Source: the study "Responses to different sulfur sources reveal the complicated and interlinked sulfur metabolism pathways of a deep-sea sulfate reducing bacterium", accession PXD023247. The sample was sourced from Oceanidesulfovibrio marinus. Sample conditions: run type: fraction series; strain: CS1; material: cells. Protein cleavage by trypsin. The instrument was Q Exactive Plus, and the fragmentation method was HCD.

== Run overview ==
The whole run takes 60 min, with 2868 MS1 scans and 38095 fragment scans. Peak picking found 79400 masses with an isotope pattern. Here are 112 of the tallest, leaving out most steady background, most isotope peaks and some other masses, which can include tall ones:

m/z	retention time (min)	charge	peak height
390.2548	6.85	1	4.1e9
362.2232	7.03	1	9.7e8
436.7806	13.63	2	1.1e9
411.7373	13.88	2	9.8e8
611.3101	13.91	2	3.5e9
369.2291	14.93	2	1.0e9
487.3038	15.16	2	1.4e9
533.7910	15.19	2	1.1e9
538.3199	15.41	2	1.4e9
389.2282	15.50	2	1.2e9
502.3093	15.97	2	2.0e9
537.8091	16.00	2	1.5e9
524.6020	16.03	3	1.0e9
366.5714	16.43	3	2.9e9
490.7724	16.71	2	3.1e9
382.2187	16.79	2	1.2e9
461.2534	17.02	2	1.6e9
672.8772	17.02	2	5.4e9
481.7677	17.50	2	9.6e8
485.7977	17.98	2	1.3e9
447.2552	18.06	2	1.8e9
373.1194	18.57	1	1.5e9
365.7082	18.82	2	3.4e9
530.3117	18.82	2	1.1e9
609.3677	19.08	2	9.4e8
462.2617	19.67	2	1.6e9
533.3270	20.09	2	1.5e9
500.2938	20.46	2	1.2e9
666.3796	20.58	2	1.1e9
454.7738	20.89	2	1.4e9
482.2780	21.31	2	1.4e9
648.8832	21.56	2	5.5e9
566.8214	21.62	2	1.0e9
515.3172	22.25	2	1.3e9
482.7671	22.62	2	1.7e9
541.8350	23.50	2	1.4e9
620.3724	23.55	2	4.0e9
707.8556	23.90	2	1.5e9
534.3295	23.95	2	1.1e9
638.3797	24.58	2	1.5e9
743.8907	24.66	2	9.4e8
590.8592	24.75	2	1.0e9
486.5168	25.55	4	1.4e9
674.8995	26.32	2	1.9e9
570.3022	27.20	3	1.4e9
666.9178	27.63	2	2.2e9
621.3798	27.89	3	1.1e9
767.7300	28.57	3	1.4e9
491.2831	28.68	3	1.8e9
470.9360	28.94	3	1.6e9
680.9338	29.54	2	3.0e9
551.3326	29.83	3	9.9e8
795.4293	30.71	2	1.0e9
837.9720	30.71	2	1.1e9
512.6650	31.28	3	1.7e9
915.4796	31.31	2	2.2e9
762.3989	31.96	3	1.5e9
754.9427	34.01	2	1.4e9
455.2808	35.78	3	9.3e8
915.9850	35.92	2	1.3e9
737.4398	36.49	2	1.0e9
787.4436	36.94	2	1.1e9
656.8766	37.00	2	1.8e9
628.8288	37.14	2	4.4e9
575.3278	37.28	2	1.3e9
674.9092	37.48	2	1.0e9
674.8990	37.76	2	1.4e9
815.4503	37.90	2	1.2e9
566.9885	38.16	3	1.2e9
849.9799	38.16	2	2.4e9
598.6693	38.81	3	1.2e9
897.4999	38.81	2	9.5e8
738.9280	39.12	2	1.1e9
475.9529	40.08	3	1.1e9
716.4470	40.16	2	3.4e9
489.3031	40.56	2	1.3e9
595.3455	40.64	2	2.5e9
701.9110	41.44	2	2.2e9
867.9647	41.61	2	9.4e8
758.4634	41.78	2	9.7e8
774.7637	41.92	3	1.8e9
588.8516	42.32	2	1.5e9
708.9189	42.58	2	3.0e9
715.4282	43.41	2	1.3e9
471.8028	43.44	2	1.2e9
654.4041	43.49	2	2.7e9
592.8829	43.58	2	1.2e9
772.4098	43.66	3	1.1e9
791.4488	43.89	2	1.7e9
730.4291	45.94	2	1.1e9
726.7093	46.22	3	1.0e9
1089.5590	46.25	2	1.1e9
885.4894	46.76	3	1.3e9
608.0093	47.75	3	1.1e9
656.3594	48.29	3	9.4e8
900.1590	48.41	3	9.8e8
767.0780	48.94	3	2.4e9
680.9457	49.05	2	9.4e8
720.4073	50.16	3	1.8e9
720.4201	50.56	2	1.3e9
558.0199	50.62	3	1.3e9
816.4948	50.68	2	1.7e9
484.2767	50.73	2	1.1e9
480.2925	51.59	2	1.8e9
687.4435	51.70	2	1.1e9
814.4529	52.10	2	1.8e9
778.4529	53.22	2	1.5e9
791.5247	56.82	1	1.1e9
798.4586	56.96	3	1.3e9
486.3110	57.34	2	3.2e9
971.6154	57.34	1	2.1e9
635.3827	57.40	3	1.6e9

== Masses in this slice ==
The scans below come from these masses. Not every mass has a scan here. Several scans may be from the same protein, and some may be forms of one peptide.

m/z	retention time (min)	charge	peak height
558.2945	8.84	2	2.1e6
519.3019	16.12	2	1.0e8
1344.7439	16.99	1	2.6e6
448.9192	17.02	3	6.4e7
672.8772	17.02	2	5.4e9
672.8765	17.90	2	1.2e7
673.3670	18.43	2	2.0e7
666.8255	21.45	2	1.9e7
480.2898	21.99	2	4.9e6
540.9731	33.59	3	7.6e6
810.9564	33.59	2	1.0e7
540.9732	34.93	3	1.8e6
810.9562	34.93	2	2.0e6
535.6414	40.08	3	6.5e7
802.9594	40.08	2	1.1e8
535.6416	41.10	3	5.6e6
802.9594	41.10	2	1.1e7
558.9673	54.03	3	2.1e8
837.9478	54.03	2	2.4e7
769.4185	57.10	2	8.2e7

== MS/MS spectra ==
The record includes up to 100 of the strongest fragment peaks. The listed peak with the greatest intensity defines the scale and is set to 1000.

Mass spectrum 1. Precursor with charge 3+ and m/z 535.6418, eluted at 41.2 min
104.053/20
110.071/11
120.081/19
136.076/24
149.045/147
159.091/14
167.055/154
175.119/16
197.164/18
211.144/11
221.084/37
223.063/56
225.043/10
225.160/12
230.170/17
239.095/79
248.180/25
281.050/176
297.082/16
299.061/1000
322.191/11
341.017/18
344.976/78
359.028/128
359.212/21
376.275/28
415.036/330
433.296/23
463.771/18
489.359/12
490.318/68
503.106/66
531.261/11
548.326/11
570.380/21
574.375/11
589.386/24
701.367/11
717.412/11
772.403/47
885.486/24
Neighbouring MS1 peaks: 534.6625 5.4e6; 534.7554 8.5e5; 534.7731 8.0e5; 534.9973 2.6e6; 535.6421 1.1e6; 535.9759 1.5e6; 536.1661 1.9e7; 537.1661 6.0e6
Suggested sequence: (tmt)-EGDGIAIMVGGK(tmt) (confidence 0.90)
Source protein: Dissimilatory-type sulfite reductase subunit beta (dsrB, A0A6P1ZKV4)
Peaks accounted for: 104.053 (immonium M); 230.170 (whole tag); 359.212 (b1); 376.275 (y1); 433.296 (y2); 490.318 (y3); 531.261 (b3); 589.386 (y4); 701.367 (b5); 772.403 (b6); 885.486 (b7)

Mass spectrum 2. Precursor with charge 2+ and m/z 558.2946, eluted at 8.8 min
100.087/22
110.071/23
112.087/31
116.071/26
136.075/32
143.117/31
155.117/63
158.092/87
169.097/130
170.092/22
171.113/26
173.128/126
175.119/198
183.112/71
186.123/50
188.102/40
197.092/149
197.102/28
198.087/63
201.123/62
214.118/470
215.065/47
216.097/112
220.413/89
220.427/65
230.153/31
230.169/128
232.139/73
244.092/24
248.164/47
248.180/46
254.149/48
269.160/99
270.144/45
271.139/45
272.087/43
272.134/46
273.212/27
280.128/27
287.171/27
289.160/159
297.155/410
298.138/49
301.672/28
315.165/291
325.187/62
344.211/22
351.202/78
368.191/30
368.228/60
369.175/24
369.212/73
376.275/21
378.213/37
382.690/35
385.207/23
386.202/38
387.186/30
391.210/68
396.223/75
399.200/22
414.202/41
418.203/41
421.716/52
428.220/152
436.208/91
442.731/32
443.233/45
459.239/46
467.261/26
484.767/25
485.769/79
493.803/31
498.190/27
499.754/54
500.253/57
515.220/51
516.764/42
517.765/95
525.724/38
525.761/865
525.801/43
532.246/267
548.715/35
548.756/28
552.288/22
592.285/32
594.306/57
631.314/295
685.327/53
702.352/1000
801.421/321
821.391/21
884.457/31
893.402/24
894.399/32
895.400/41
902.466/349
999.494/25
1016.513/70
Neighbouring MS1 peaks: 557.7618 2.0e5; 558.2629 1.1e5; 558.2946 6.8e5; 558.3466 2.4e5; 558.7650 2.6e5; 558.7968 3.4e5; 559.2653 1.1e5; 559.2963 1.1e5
Suggested sequence: VNTVAVNENR (confidence 0.99)
Source protein: Dissimilatory-type sulfite reductase subunit beta (dsrB, A0A6P1ZKV4)
Peaks accounted for: 112.087 (immonium R-NH3); 143.117 (internal VA-CO); 158.092 (y1-NH3); 171.113 (internal VA); 173.128 (internal TV-CO); 175.119 (y1); 183.112 (internal TV-H2O); 186.123 (a2); 188.102 (internal NT-CO); 197.092 (b2-NH3); 198.087 (internal NT-H2O); 201.123 (internal TV); 214.118 (b2); 216.097 (internal NT); 244.092 (internal NE); 272.134 (y2-NH3); 287.171 (a3); 289.160 (y2); 297.155 (b3-H2O); 298.138 (b3-NH3); 315.165 (b3); 386.202 (internal NTVA); 396.223 (b4-H2O); 418.203 (y3); 442.731 (y8-H2O^2); 467.261 (b5-H2O); 499.754 (y9-H2O^2); 500.253 (y9-H2O^2+i); 515.220 (y4-NH3); 532.246 (y4); 631.314 (y5); 685.327 (y6-NH3); 702.352 (y6); 801.421 (y7); 884.457 (y8-H2O); 902.466 (y8); 1016.513 (y9)

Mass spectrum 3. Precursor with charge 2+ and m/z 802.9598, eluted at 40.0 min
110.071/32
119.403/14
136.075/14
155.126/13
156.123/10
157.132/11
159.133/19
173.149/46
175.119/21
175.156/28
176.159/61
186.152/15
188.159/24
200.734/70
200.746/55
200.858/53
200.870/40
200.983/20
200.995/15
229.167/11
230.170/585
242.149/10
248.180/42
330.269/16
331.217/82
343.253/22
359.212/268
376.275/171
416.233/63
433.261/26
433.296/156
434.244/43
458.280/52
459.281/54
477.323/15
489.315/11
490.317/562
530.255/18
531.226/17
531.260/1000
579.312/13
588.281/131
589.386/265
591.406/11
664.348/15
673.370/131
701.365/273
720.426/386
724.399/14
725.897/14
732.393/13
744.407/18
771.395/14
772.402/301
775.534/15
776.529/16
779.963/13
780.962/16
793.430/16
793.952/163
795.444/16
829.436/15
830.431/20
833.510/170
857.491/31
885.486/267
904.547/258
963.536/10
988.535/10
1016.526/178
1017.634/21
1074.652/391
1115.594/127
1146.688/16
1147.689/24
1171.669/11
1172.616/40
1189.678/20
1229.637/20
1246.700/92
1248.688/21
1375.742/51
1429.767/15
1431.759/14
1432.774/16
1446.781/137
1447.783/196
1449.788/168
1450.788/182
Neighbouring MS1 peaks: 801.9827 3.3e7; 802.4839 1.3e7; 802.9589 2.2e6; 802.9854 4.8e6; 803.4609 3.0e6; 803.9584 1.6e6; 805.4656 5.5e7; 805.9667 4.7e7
The same neutral mass as scan 1, in a different charge state. Shared peaks include that scan's b3, b5, b6, b7, y1, y2, y3 and y4.
Suggested sequence: (tmt)-EGDGIAIMVGGK(tmt) (confidence 0.99)
Source protein: Dissimilatory-type sulfite reductase subunit beta (dsrB, A0A6P1ZKV4)
Peaks accounted for: 230.170 (whole tag); 242.149 (internal GIA); 331.217 (a1); 359.212 (b1); 376.275 (y1); 416.233 (b2); 433.296 (y2); 490.317 (y3); 531.260 (b3); 588.281 (b4); 589.386 (y4); 673.370 (a5); 701.365 (b5); 720.426 (y5); 744.407 (a6); 772.402 (b6); 793.952 (parent-H2O^2); 833.510 (y6); 857.491 (a7); 885.486 (b7); 904.547 (y7); 988.535 (a8); 1016.526 (b8); 1017.634 (y8); 1074.652 (y9); 1115.594 (b9); 1171.669 (y10-H2O); 1172.616 (b10); 1189.678 (y10); 1229.637 (b11); 1246.700 (y11)

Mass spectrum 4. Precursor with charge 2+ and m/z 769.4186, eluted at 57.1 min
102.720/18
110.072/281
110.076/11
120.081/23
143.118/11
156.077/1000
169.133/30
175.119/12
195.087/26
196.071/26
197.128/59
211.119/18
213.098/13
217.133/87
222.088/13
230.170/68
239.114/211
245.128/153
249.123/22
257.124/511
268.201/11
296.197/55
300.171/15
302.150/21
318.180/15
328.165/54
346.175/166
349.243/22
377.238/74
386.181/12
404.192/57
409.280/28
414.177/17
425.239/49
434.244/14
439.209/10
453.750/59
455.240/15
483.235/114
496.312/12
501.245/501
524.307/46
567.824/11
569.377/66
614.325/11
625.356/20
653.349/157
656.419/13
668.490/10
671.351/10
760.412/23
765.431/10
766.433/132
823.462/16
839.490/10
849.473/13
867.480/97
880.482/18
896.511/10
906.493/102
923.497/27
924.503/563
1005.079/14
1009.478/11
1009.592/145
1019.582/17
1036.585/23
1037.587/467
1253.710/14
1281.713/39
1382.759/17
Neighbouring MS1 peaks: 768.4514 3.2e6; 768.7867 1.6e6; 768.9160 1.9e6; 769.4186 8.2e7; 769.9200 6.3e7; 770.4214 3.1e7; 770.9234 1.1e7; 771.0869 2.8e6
Suggested sequence: (tmt)-FFELTGIPFTH (confidence 0.99)
Source protein: Dissimilatory-type sulfite reductase subunit beta (dsrB, A0A6P1ZKV4)
Peaks accounted for: 110.072 (immonium H); 120.081 (immonium F); 156.077 (y1); 217.133 (internal PF-CO); 230.170 (whole tag); 239.114 (y2-H2O); 245.128 (internal PF); 249.123 (internal FT); 257.124 (y2); 328.165 (internal PFT-H2O); 346.175 (internal PFT); 349.243 (a1); 377.238 (b1); 386.181 (y3-H2O); 404.192 (y3); 434.244 (y8-H2O^2); 483.235 (y4-H2O); 496.312 (a2); 501.245 (y4); 524.307 (b2); 614.325 (y5); 625.356 (a3); 653.349 (b3); 671.351 (y6); 760.412 (parent-H2O^2); 766.433 (b4); 839.490 (a5); 849.473 (b5-H2O); 867.480 (b5); 896.511 (a6); 906.493 (b6-H2O); 924.503 (b6); 1009.592 (a7); 1019.582 (b7-H2O); 1037.587 (b7); 1253.710 (a9); 1281.713 (b9); 1382.759 (b10)

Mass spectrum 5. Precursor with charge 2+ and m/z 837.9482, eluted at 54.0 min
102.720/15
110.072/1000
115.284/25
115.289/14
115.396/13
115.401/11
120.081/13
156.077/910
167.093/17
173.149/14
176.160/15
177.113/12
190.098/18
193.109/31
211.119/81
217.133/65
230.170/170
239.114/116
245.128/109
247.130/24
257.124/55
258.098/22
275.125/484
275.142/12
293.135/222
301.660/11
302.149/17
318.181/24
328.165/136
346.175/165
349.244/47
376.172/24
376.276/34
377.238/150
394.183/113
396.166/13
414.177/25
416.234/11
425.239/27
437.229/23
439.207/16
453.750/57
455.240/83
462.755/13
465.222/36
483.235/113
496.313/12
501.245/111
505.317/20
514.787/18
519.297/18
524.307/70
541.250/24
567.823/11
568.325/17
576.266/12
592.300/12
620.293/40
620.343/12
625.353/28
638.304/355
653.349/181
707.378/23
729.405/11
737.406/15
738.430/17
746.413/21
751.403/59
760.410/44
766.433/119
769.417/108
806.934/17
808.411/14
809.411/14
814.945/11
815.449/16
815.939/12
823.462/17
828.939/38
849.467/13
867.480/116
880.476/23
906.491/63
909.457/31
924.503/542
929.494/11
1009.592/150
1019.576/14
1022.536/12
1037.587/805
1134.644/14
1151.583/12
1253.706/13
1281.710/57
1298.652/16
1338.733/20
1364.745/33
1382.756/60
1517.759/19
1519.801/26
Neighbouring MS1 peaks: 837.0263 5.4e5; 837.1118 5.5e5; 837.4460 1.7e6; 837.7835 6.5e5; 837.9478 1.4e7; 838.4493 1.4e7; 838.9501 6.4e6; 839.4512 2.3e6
Relative to scan 4, this peptide measures about 137.06 Da heavier. The peaks in common include that scan's b3, b4, b5, b6, b7, b9, b10 and y1. Moved by the same mass: scan 4's y2 to 394.183 (y3 here), y3 to 541.250 (y4 here), y4 to 638.304 (y5 here), y6 to 808.411 (y7 here).
Suggested sequence: (tmt)-FFELTGIPFTHH (confidence 0.99)
Source protein: Dissimilatory-type sulfite reductase subunit beta (dsrB, A0A6P1ZKV4)
Peaks accounted for: 110.072 (immonium H); 120.081 (immonium F); 156.077 (y1); 211.119 (internal TH-CO); 217.133 (internal PF-CO); 230.170 (whole tag); 239.114 (internal TH); 245.128 (internal PF); 275.125 (y2-H2O); 293.135 (y2); 328.165 (internal PFT-H2O); 346.175 (internal PFT); 349.244 (a1); 376.172 (y3-H2O); 377.238 (b1); 394.183 (y3); 483.235 (internal PFTH); 496.313 (a2); 524.307 (b2); 541.250 (y4); 620.293 (y5-H2O); 625.353 (a3); 638.304 (y5); 653.349 (b3); 760.410 (b11^2); 766.433 (b4); 808.411 (y7); 809.411 (y7+i); 828.939 (parent-H2O^2); 849.467 (b5-H2O); 867.480 (b5); 906.491 (b6-H2O); 909.457 (y8); 924.503 (b6); 1009.592 (a7); 1019.576 (b7-H2O); 1022.536 (y9); 1037.587 (b7); 1134.644 (b8); 1151.583 (y10); 1253.706 (a9); 1281.710 (b9); 1298.652 (y11); 1364.745 (b10-H2O); 1382.756 (b10); 1519.801 (b11)

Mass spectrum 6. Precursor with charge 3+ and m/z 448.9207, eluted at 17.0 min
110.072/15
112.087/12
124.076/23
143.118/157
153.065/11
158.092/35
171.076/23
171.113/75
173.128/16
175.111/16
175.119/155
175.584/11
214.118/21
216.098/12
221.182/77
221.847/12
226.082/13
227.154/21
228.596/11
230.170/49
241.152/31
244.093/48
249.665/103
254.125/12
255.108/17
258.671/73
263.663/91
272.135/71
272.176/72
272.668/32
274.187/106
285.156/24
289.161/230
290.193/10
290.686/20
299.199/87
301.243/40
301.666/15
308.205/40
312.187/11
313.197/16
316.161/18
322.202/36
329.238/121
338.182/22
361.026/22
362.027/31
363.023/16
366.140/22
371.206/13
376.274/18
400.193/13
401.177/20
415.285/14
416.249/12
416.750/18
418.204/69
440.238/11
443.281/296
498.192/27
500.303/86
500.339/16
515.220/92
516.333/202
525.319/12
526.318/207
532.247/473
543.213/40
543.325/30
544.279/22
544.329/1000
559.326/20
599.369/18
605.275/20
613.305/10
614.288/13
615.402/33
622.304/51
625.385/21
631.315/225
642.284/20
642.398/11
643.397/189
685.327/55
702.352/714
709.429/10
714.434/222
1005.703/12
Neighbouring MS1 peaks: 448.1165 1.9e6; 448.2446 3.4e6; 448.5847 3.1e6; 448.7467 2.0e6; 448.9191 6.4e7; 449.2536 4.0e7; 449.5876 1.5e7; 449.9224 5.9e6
Compared with scan 2, this peptide measures about 229.17 Da heavier. Shared peaks include that scan's y1, y2, y3, y4, y5 and y6. Shifted by that mass: that scan's b2 to 443.281, b3 to 544.329.
Suggested sequence: (tmt)-VNTVAVNENR (confidence 0.99)
Source protein: Dissimilatory-type sulfite reductase subunit beta (dsrB, A0A6P1ZKV4)
Peaks accounted for: 112.087 (immonium R-NH3); 143.118 (internal VA-CO); 158.092 (y1-NH3); 171.113 (internal VA); 175.119 (y1); 214.118 (internal VN); 216.098 (internal NT); 226.082 (internal NE-H2O); 230.170 (whole tag); 244.093 (internal NE); 272.135 (y2-NH3); 285.156 (internal AVN); 289.161 (y2); 301.243 (a1); 316.161 (y5^2); 329.238 (b1); 400.193 (y3-H2O); 401.177 (y3-NH3); 415.285 (a2); 418.204 (y3); 443.281 (b2); 515.220 (y4-NH3); 516.333 (a3); 526.318 (b3-H2O); 532.247 (y4); 544.329 (b3); 613.305 (y5-H2O); 614.288 (y5-NH3); 615.402 (a4); 625.385 (b4-H2O); 631.315 (y5); 643.397 (b4); 685.327 (y6-NH3); 702.352 (y6); 714.434 (b5)

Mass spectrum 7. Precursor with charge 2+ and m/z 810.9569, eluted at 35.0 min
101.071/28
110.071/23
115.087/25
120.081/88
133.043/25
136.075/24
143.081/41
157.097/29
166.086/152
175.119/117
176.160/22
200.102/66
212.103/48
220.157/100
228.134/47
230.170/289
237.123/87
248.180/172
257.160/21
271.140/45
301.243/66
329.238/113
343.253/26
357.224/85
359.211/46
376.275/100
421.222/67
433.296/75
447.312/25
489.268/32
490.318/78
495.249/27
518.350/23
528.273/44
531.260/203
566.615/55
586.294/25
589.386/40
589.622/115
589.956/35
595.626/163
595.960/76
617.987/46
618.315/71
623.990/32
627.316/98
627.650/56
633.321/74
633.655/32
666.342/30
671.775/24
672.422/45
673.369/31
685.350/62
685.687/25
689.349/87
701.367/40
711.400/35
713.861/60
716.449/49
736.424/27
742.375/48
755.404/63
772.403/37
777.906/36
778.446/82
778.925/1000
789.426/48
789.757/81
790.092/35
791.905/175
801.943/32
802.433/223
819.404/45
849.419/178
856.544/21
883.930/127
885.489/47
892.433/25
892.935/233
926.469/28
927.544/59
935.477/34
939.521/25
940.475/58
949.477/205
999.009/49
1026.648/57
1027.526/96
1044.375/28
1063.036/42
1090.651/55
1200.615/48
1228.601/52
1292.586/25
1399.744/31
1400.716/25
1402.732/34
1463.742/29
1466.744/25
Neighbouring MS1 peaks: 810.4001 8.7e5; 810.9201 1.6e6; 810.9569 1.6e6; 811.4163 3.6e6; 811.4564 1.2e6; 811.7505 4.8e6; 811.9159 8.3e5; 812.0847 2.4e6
Relative to scan 3, the neutral mass is about 15.99 Da heavier. Shared peaks include that scan's b3, b5, b6, b7, y1, y2, y3 and y4. Moved by the same mass: scan 3's y5 to 736.424, y9 to 1090.651.
Suggested sequence: (tmt)-EGDGIAIM(ox)VGGK(tmt) (confidence 0.90)
Source protein: Dissimilatory-type sulfite reductase subunit beta (dsrB, A0A6P1ZKV4)
Peaks accounted for: 230.170 (whole tag); 359.211 (b1); 376.275 (y1); 433.296 (y2); 490.318 (y3); 531.260 (b3); 589.386 (y4); 672.422 (y5-CH4SO); 673.369 (a5); 701.367 (b5); 736.424 (y5); 772.403 (b6); 801.943 (parent-H2O^2); 802.433 (parent-NH3^2); 856.544 (y7-CH4SO); 885.489 (b7); 1026.648 (y9-CH4SO); 1090.651 (y9)
Looks chimeric with: (tmt)-VC(cam)EALPSVDM(ox)VR [z=2] - 175.119 (y1); 421.222 (y3); 489.268 (b2); 618.315 (b3); 689.349 (b4); 819.404 (y7); 1200.615 (b9)

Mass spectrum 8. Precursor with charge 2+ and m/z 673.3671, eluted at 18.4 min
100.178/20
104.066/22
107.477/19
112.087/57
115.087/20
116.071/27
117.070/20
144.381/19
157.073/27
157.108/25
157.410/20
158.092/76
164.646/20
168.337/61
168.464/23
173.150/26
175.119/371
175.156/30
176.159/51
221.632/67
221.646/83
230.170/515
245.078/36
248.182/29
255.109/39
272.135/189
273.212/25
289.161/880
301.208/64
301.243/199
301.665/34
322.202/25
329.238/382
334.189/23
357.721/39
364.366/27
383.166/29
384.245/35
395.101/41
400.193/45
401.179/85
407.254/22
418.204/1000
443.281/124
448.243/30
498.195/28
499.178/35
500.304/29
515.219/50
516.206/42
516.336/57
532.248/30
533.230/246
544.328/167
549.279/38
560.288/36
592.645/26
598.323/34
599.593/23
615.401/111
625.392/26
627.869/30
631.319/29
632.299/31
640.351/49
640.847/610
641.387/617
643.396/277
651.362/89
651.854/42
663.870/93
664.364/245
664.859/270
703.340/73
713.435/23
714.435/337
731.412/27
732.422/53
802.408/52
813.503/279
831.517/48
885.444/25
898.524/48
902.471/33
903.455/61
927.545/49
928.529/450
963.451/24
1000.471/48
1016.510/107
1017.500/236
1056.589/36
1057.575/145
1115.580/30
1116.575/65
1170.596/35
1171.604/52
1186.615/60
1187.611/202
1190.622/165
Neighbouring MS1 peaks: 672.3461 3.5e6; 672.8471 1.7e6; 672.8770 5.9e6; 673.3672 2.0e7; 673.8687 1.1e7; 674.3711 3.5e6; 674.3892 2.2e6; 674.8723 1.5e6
Against scan 6, this peptide measures about 0.98 Da heavier. Shared peaks include that scan's b1, b2, b3, b4, b5, y1, y2 and y3. Shifted by that mass: scan 6's y4 to 533.230, y5 to 632.299, y6 to 703.340.
Suggested sequence: (tmt)-VNTVAVN(deam)ENR (confidence 0.99)
Source protein: Dissimilatory-type sulfite reductase subunit beta (dsrB, A0A6P1ZKV4)
Peaks accounted for: 112.087 (immonium R-NH3); 157.108 (y1-H2O); 158.092 (y1-NH3); 175.119 (y1); 230.170 (whole tag); 245.078 (internal N(deam)E); 272.135 (y2-NH3); 289.161 (y2); 301.243 (a1); 329.238 (b1); 400.193 (y3-H2O); 401.179 (y3-NH3); 418.204 (y3); 443.281 (b2); 515.219 (y4-H2O); 516.206 (y4-NH3); 516.336 (a3); 533.230 (y4); 544.328 (b3); 615.401 (a4); 625.392 (b4-H2O); 632.299 (y5); 643.396 (b4); 664.364 (parent-H2O^2); 664.859 (parent-NH3^2); 703.340 (y6); 714.435 (b5); 802.408 (y7); 813.503 (b6); 885.444 (y8-H2O); 903.455 (y8); 928.529 (b7); 1000.471 (y9-NH3); 1017.500 (y9); 1057.575 (b8); 1171.604 (b9)

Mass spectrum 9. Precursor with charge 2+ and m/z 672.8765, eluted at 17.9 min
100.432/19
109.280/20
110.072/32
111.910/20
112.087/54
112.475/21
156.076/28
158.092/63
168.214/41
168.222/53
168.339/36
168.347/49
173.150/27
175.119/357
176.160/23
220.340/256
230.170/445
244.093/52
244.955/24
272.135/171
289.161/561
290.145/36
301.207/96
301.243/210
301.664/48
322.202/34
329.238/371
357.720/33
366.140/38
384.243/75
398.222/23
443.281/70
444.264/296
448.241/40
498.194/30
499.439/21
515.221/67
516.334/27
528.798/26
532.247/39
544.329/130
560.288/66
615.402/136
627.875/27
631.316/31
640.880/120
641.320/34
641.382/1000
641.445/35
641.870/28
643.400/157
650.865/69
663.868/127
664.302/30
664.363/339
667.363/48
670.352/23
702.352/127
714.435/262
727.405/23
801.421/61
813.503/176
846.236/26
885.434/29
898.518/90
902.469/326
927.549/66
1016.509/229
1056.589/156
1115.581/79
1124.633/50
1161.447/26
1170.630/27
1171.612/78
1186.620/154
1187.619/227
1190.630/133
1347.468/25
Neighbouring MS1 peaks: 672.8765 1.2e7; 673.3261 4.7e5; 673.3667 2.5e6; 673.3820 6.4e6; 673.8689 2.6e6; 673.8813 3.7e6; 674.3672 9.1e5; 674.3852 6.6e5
The same neutral mass as scan 6, in a different charge state. Shared peaks include scan 6's b3, b4, b5, y1, y2, y4, y5 and y6.
Suggested sequence: (tmt)-VNTVAVNENR (confidence 0.99)
Source protein: Dissimilatory-type sulfite reductase subunit beta (dsrB, A0A6P1ZKV4)
Peaks accounted for: 112.087 (immonium R-NH3); 158.092 (y1-NH3); 175.119 (y1); 230.170 (whole tag); 244.093 (internal NE); 272.135 (y2-NH3); 289.161 (y2); 301.243 (a1); 329.238 (b1); 443.281 (b2); 515.221 (y4-NH3); 516.334 (a3); 532.247 (y4); 544.329 (b3); 615.402 (a4); 631.316 (y5); 643.400 (b4); 663.868 (parent-H2O^2); 664.363 (parent-NH3^2); 702.352 (y6); 714.435 (b5); 801.421 (y7); 813.503 (b6); 885.434 (y8-NH3); 902.469 (y8); 927.549 (b7); 1016.509 (y9); 1056.589 (b8); 1170.630 (b9)

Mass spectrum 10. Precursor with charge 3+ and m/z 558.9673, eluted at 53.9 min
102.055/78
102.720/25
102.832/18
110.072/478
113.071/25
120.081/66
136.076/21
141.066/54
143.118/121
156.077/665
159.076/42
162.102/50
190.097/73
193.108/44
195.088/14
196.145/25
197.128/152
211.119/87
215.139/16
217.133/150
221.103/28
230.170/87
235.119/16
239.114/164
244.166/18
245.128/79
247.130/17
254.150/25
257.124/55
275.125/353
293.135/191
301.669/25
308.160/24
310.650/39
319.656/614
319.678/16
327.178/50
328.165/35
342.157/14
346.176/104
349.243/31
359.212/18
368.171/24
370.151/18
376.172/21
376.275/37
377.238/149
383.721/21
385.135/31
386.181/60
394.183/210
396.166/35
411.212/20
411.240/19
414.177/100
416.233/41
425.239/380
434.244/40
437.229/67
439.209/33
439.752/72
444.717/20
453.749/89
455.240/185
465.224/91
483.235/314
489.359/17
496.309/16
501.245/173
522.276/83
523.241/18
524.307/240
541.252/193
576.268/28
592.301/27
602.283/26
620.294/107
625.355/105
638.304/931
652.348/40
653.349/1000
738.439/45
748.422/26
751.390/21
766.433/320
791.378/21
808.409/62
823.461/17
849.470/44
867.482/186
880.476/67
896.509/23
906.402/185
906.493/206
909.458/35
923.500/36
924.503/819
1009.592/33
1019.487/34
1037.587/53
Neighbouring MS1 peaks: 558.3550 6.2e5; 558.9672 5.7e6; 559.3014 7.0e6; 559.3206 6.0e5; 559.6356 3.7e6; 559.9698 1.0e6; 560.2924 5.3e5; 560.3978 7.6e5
The same neutral mass as scan 5, at another charge and at about the same time. Recurring here: that scan's b7, y1, y2, y3, y4, y5, y7 and y8.
Suggested sequence: (tmt)-FFELTGIPFTHH (confidence 0.99)
Source protein: Dissimilatory-type sulfite reductase subunit beta (dsrB, A0A6P1ZKV4)
Peaks accounted for: 102.055 (immonium E); 110.072 (immonium H); 120.081 (immonium F); 141.066 (internal TG-H2O); 156.077 (y1); 159.076 (internal TG); 197.128 (internal LT-H2O); 211.119 (internal TH-CO); 215.139 (internal LT); 217.133 (internal PF-CO); 221.103 (internal TH-H2O); 230.170 (whole tag); 239.114 (internal TH); 245.128 (internal PF); 275.125 (y2-H2O); 293.135 (y2); 310.650 (y5-H2O^2); 319.656 (y5^2); 328.165 (internal PFT-H2O); 346.176 (internal PFT); 349.243 (a1); 368.171 (internal FTH-H2O); 376.172 (y3-H2O); 377.238 (b1); 386.181 (internal FTH); 394.183 (y3); 483.235 (internal PFTH); 496.309 (a2); 523.241 (y4-H2O); 524.307 (b2); 541.252 (y4); 620.294 (y5-H2O); 625.355 (a3); 638.304 (y5); 653.349 (b3); 738.439 (a4); 748.422 (b4-H2O); 751.390 (y6); 766.433 (b4); 808.409 (y7); 849.470 (b5-H2O); 867.482 (b5); 896.509 (a6); 906.493 (b6-H2O); 909.458 (y8); 924.503 (b6); 1009.592 (a7); 1037.587 (b7)

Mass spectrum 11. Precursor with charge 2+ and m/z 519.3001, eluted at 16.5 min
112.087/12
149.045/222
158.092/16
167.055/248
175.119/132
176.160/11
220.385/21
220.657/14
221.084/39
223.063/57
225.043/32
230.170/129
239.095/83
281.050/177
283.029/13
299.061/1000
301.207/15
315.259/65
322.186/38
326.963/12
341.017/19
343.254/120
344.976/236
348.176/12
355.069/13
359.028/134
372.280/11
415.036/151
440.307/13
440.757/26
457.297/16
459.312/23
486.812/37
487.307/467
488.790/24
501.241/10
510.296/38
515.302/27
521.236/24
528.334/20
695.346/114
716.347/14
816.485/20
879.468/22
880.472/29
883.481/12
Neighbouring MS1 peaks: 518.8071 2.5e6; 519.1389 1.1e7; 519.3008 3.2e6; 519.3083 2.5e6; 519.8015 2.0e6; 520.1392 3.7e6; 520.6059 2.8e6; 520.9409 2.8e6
Suggested sequence: (tmt)-LPPPNDR (confidence 0.60); something unlisted (confidence 0.40)
Source protein: histidine kinase (E8L03_16710, A0ABX6NIR4), if the peptide is right
Peaks accounted for: 112.087 (immonium R-NH3); 158.092 (y1-NH3); 175.119 (y1); 230.170 (whole tag); 315.259 (a1); 343.254 (b1); 348.176 (y6^2); 440.307 (b2); 501.241 (y4); 510.296 (parent-H2O^2); 695.346 (y6)

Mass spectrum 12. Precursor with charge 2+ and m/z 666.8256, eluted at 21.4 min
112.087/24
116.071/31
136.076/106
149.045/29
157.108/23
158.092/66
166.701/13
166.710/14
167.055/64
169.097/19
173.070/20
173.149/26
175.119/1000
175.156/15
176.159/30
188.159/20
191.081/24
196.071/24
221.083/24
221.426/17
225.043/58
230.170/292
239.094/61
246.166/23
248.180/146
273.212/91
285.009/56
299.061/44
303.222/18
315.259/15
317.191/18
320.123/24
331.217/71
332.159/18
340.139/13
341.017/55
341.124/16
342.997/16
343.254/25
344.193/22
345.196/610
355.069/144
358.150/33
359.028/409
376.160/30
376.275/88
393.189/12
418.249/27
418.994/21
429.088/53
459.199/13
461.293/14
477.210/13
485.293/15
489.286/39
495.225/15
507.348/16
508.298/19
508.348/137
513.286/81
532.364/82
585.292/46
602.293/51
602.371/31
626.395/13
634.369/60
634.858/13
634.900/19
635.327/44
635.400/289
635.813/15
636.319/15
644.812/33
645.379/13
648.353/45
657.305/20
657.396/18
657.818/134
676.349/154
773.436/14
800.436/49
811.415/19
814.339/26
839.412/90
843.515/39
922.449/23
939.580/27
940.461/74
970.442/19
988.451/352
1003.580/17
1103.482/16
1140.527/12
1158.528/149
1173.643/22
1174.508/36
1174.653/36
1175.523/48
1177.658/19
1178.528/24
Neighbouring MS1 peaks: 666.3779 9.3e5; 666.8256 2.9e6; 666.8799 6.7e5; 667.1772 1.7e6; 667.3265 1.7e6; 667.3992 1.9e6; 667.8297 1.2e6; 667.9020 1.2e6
Suggested sequence: (tmt)-DPAYYTW(diox)R (confidence 0.90)
Source protein: Dissimilatory-type sulfite reductase subunit beta (dsrB, A0A6P1ZKV4)
Peaks accounted for: 112.087 (immonium R-NH3); 136.076 (immonium Y); 157.108 (y1-H2O); 158.092 (y1-NH3); 169.097 (internal PA); 175.119 (y1); 230.170 (whole tag); 320.123 (internal TW(diox)); 332.159 (internal PAY); 345.196 (b1); 376.160 (y2-NH3); 393.189 (y2); 477.210 (y3-NH3); 485.293 (a3); 495.225 (internal PAYY); 513.286 (b3); 648.353 (a4); 657.818 (parent-H2O^2); 676.349 (b4); 811.415 (a5); 814.339 (internal PAYYTW(diox)); 839.412 (b5); 922.449 (b6-H2O); 940.461 (b6); 970.442 (y7-H2O); 988.451 (y7); 1140.527 (b7-H2O); 1158.528 (b7)

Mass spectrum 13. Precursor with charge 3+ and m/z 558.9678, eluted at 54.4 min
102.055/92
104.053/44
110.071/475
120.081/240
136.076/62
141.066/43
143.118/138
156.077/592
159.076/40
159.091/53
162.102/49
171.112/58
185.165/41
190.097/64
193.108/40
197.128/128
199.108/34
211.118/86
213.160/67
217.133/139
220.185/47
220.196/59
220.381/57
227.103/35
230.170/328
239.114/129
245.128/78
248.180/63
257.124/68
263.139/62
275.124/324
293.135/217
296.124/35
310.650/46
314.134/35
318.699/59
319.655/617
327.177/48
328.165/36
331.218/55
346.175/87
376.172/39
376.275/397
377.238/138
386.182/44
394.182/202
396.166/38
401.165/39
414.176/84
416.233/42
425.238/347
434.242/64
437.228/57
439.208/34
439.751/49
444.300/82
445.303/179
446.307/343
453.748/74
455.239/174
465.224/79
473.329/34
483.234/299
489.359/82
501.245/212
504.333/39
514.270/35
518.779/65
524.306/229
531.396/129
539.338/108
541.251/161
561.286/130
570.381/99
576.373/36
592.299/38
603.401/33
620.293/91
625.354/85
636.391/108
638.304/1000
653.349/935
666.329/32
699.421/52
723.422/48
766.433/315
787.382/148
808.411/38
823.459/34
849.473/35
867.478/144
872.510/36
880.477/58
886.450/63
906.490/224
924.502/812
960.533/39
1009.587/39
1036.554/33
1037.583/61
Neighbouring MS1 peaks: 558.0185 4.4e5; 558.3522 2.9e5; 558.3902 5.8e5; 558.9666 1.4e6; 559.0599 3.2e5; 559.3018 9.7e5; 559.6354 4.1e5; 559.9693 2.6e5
The same neutral mass as scan 5, in a different charge state and at about the same time. Recurring here: that scan's b6, b7, y1, y2, y3, y4, y5 and y7.
Suggested sequence: (tmt)-FFELTGIPFTHH (confidence 0.99)
Source protein: Dissimilatory-type sulfite reductase subunit beta (dsrB, A0A6P1ZKV4)
Peaks accounted for: 102.055 (immonium E); 110.071 (immonium H); 120.081 (immonium F); 141.066 (internal TG-H2O); 143.118 (internal GI-CO); 156.077 (y1); 159.076 (internal TG); 171.112 (internal GI); 211.118 (internal TH-CO); 217.133 (internal PF-CO); 230.170 (whole tag); 239.114 (internal TH); 245.128 (internal PF); 275.124 (y2-H2O); 293.135 (y2); 310.650 (y5-H2O^2); 319.655 (y5^2); 328.165 (internal PFT-H2O); 346.175 (internal PFT); 376.172 (y3-H2O); 377.238 (b1); 386.182 (internal FTH); 394.182 (y3); 483.234 (internal PFTH); 524.306 (b2); 541.251 (y4); 620.293 (y5-H2O); 625.354 (a3); 638.304 (y5); 653.349 (b3); 766.433 (b4); 808.411 (y7); 849.473 (b5-H2O); 867.478 (b5); 906.490 (b6-H2O); 924.502 (b6); 1009.587 (a7); 1037.583 (b7)

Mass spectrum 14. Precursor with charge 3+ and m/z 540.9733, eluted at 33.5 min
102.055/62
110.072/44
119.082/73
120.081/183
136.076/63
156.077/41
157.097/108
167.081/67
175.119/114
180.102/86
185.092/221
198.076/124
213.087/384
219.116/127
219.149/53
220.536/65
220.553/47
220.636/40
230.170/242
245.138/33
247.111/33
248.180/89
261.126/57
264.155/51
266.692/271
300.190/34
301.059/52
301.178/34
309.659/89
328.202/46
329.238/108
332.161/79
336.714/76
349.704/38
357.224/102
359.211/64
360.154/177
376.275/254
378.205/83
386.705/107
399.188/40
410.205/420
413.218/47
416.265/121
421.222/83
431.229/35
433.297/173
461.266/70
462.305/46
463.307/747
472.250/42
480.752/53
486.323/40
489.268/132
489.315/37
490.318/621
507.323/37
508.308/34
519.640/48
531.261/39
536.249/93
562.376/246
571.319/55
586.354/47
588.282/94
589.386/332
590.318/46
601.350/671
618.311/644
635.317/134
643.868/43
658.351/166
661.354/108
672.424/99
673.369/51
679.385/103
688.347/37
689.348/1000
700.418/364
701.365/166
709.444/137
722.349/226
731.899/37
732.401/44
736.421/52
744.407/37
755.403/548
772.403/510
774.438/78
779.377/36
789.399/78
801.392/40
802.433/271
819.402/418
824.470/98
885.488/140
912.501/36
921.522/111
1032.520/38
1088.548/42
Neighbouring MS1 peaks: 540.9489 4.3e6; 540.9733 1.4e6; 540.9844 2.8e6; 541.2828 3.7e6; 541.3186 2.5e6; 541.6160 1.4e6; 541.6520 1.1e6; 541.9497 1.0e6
The same neutral mass as scan 7, at another charge, but 2 min earlier. Recurring here: scan 7's b5, b6, b7, y1, y2, y3, y4 and y5.
Suggested sequence: (tmt)-EGDGIAIM(ox)VGGK(tmt) (confidence 0.99)
Source protein: Dissimilatory-type sulfite reductase subunit beta (dsrB, A0A6P1ZKV4)
Peaks accounted for: 102.055 (immonium E); 230.170 (whole tag); 359.211 (b1); 376.275 (y1); 416.265 (y2-NH3); 433.297 (y2); 490.318 (y3); 519.640 (parent-CH4SO^3); 531.261 (b3); 588.282 (b4); 589.386 (y4); 672.424 (y5-CH4SO); 673.369 (a5); 701.365 (b5); 736.421 (y5); 744.407 (a6); 772.403 (b6); 885.488 (b7); 1032.520 (b8)
Looks chimeric with: (tmt)-VC(cam)EALPSVDM(ox)VR [z=3] - 175.119 (y1); 421.222 (y3); 489.268 (b2); 536.249 (y4); 618.311 (b3); 635.317 (y5); 689.348 (b4); 722.349 (y6); 802.433 (b5); 819.402 (y7)

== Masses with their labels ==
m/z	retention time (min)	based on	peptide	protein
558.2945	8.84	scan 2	VNTVAVNENR	dsrB
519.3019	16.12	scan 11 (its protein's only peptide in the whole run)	(tmt)-LPPPNDR (uncertain)	histidine kinase (A0ABX6NIR4), if the peptide is right (rests on one peptide)
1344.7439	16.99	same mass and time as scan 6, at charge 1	(tmt)-VNTVAVNENR	dsrB
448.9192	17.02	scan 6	(tmt)-VNTVAVNENR	dsrB
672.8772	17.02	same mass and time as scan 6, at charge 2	(tmt)-VNTVAVNENR	dsrB
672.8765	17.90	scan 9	(tmt)-VNTVAVNENR	dsrB
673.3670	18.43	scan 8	(tmt)-VNTVAVN(deam)ENR	dsrB
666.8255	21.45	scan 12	(tmt)-DPAYYTW(diox)R	dsrB
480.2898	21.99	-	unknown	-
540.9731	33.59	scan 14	(tmt)-EGDGIAIM(ox)VGGK(tmt)	dsrB
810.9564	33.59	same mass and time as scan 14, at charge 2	(tmt)-EGDGIAIM(ox)VGGK(tmt)	dsrB
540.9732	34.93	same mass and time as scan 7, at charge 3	(tmt)-EGDGIAIM(ox)VGGK(tmt)	dsrB
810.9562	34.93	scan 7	(tmt)-EGDGIAIM(ox)VGGK(tmt)	dsrB
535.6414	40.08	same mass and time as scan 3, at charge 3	(tmt)-EGDGIAIMVGGK(tmt)	dsrB
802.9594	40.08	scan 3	(tmt)-EGDGIAIMVGGK(tmt)	dsrB
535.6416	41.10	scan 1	(tmt)-EGDGIAIMVGGK(tmt)	dsrB
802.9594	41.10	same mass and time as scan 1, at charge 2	(tmt)-EGDGIAIMVGGK(tmt)	dsrB
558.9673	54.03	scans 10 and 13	(tmt)-FFELTGIPFTHH	dsrB
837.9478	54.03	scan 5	(tmt)-FFELTGIPFTHH	dsrB
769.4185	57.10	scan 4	(tmt)-FFELTGIPFTH	dsrB

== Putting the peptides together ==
- Scans 1, 2, 3, 4, 5, 6, 7, 8, 9, 10, 12, 13 and 14: 5 peptides of Dissimilatory-type sulfite reductase subunit beta (dsrB, A0A6P1ZKV4). These scans cover residues 248-257, 277-288, 349-360 and 367-374 of its 386 residues.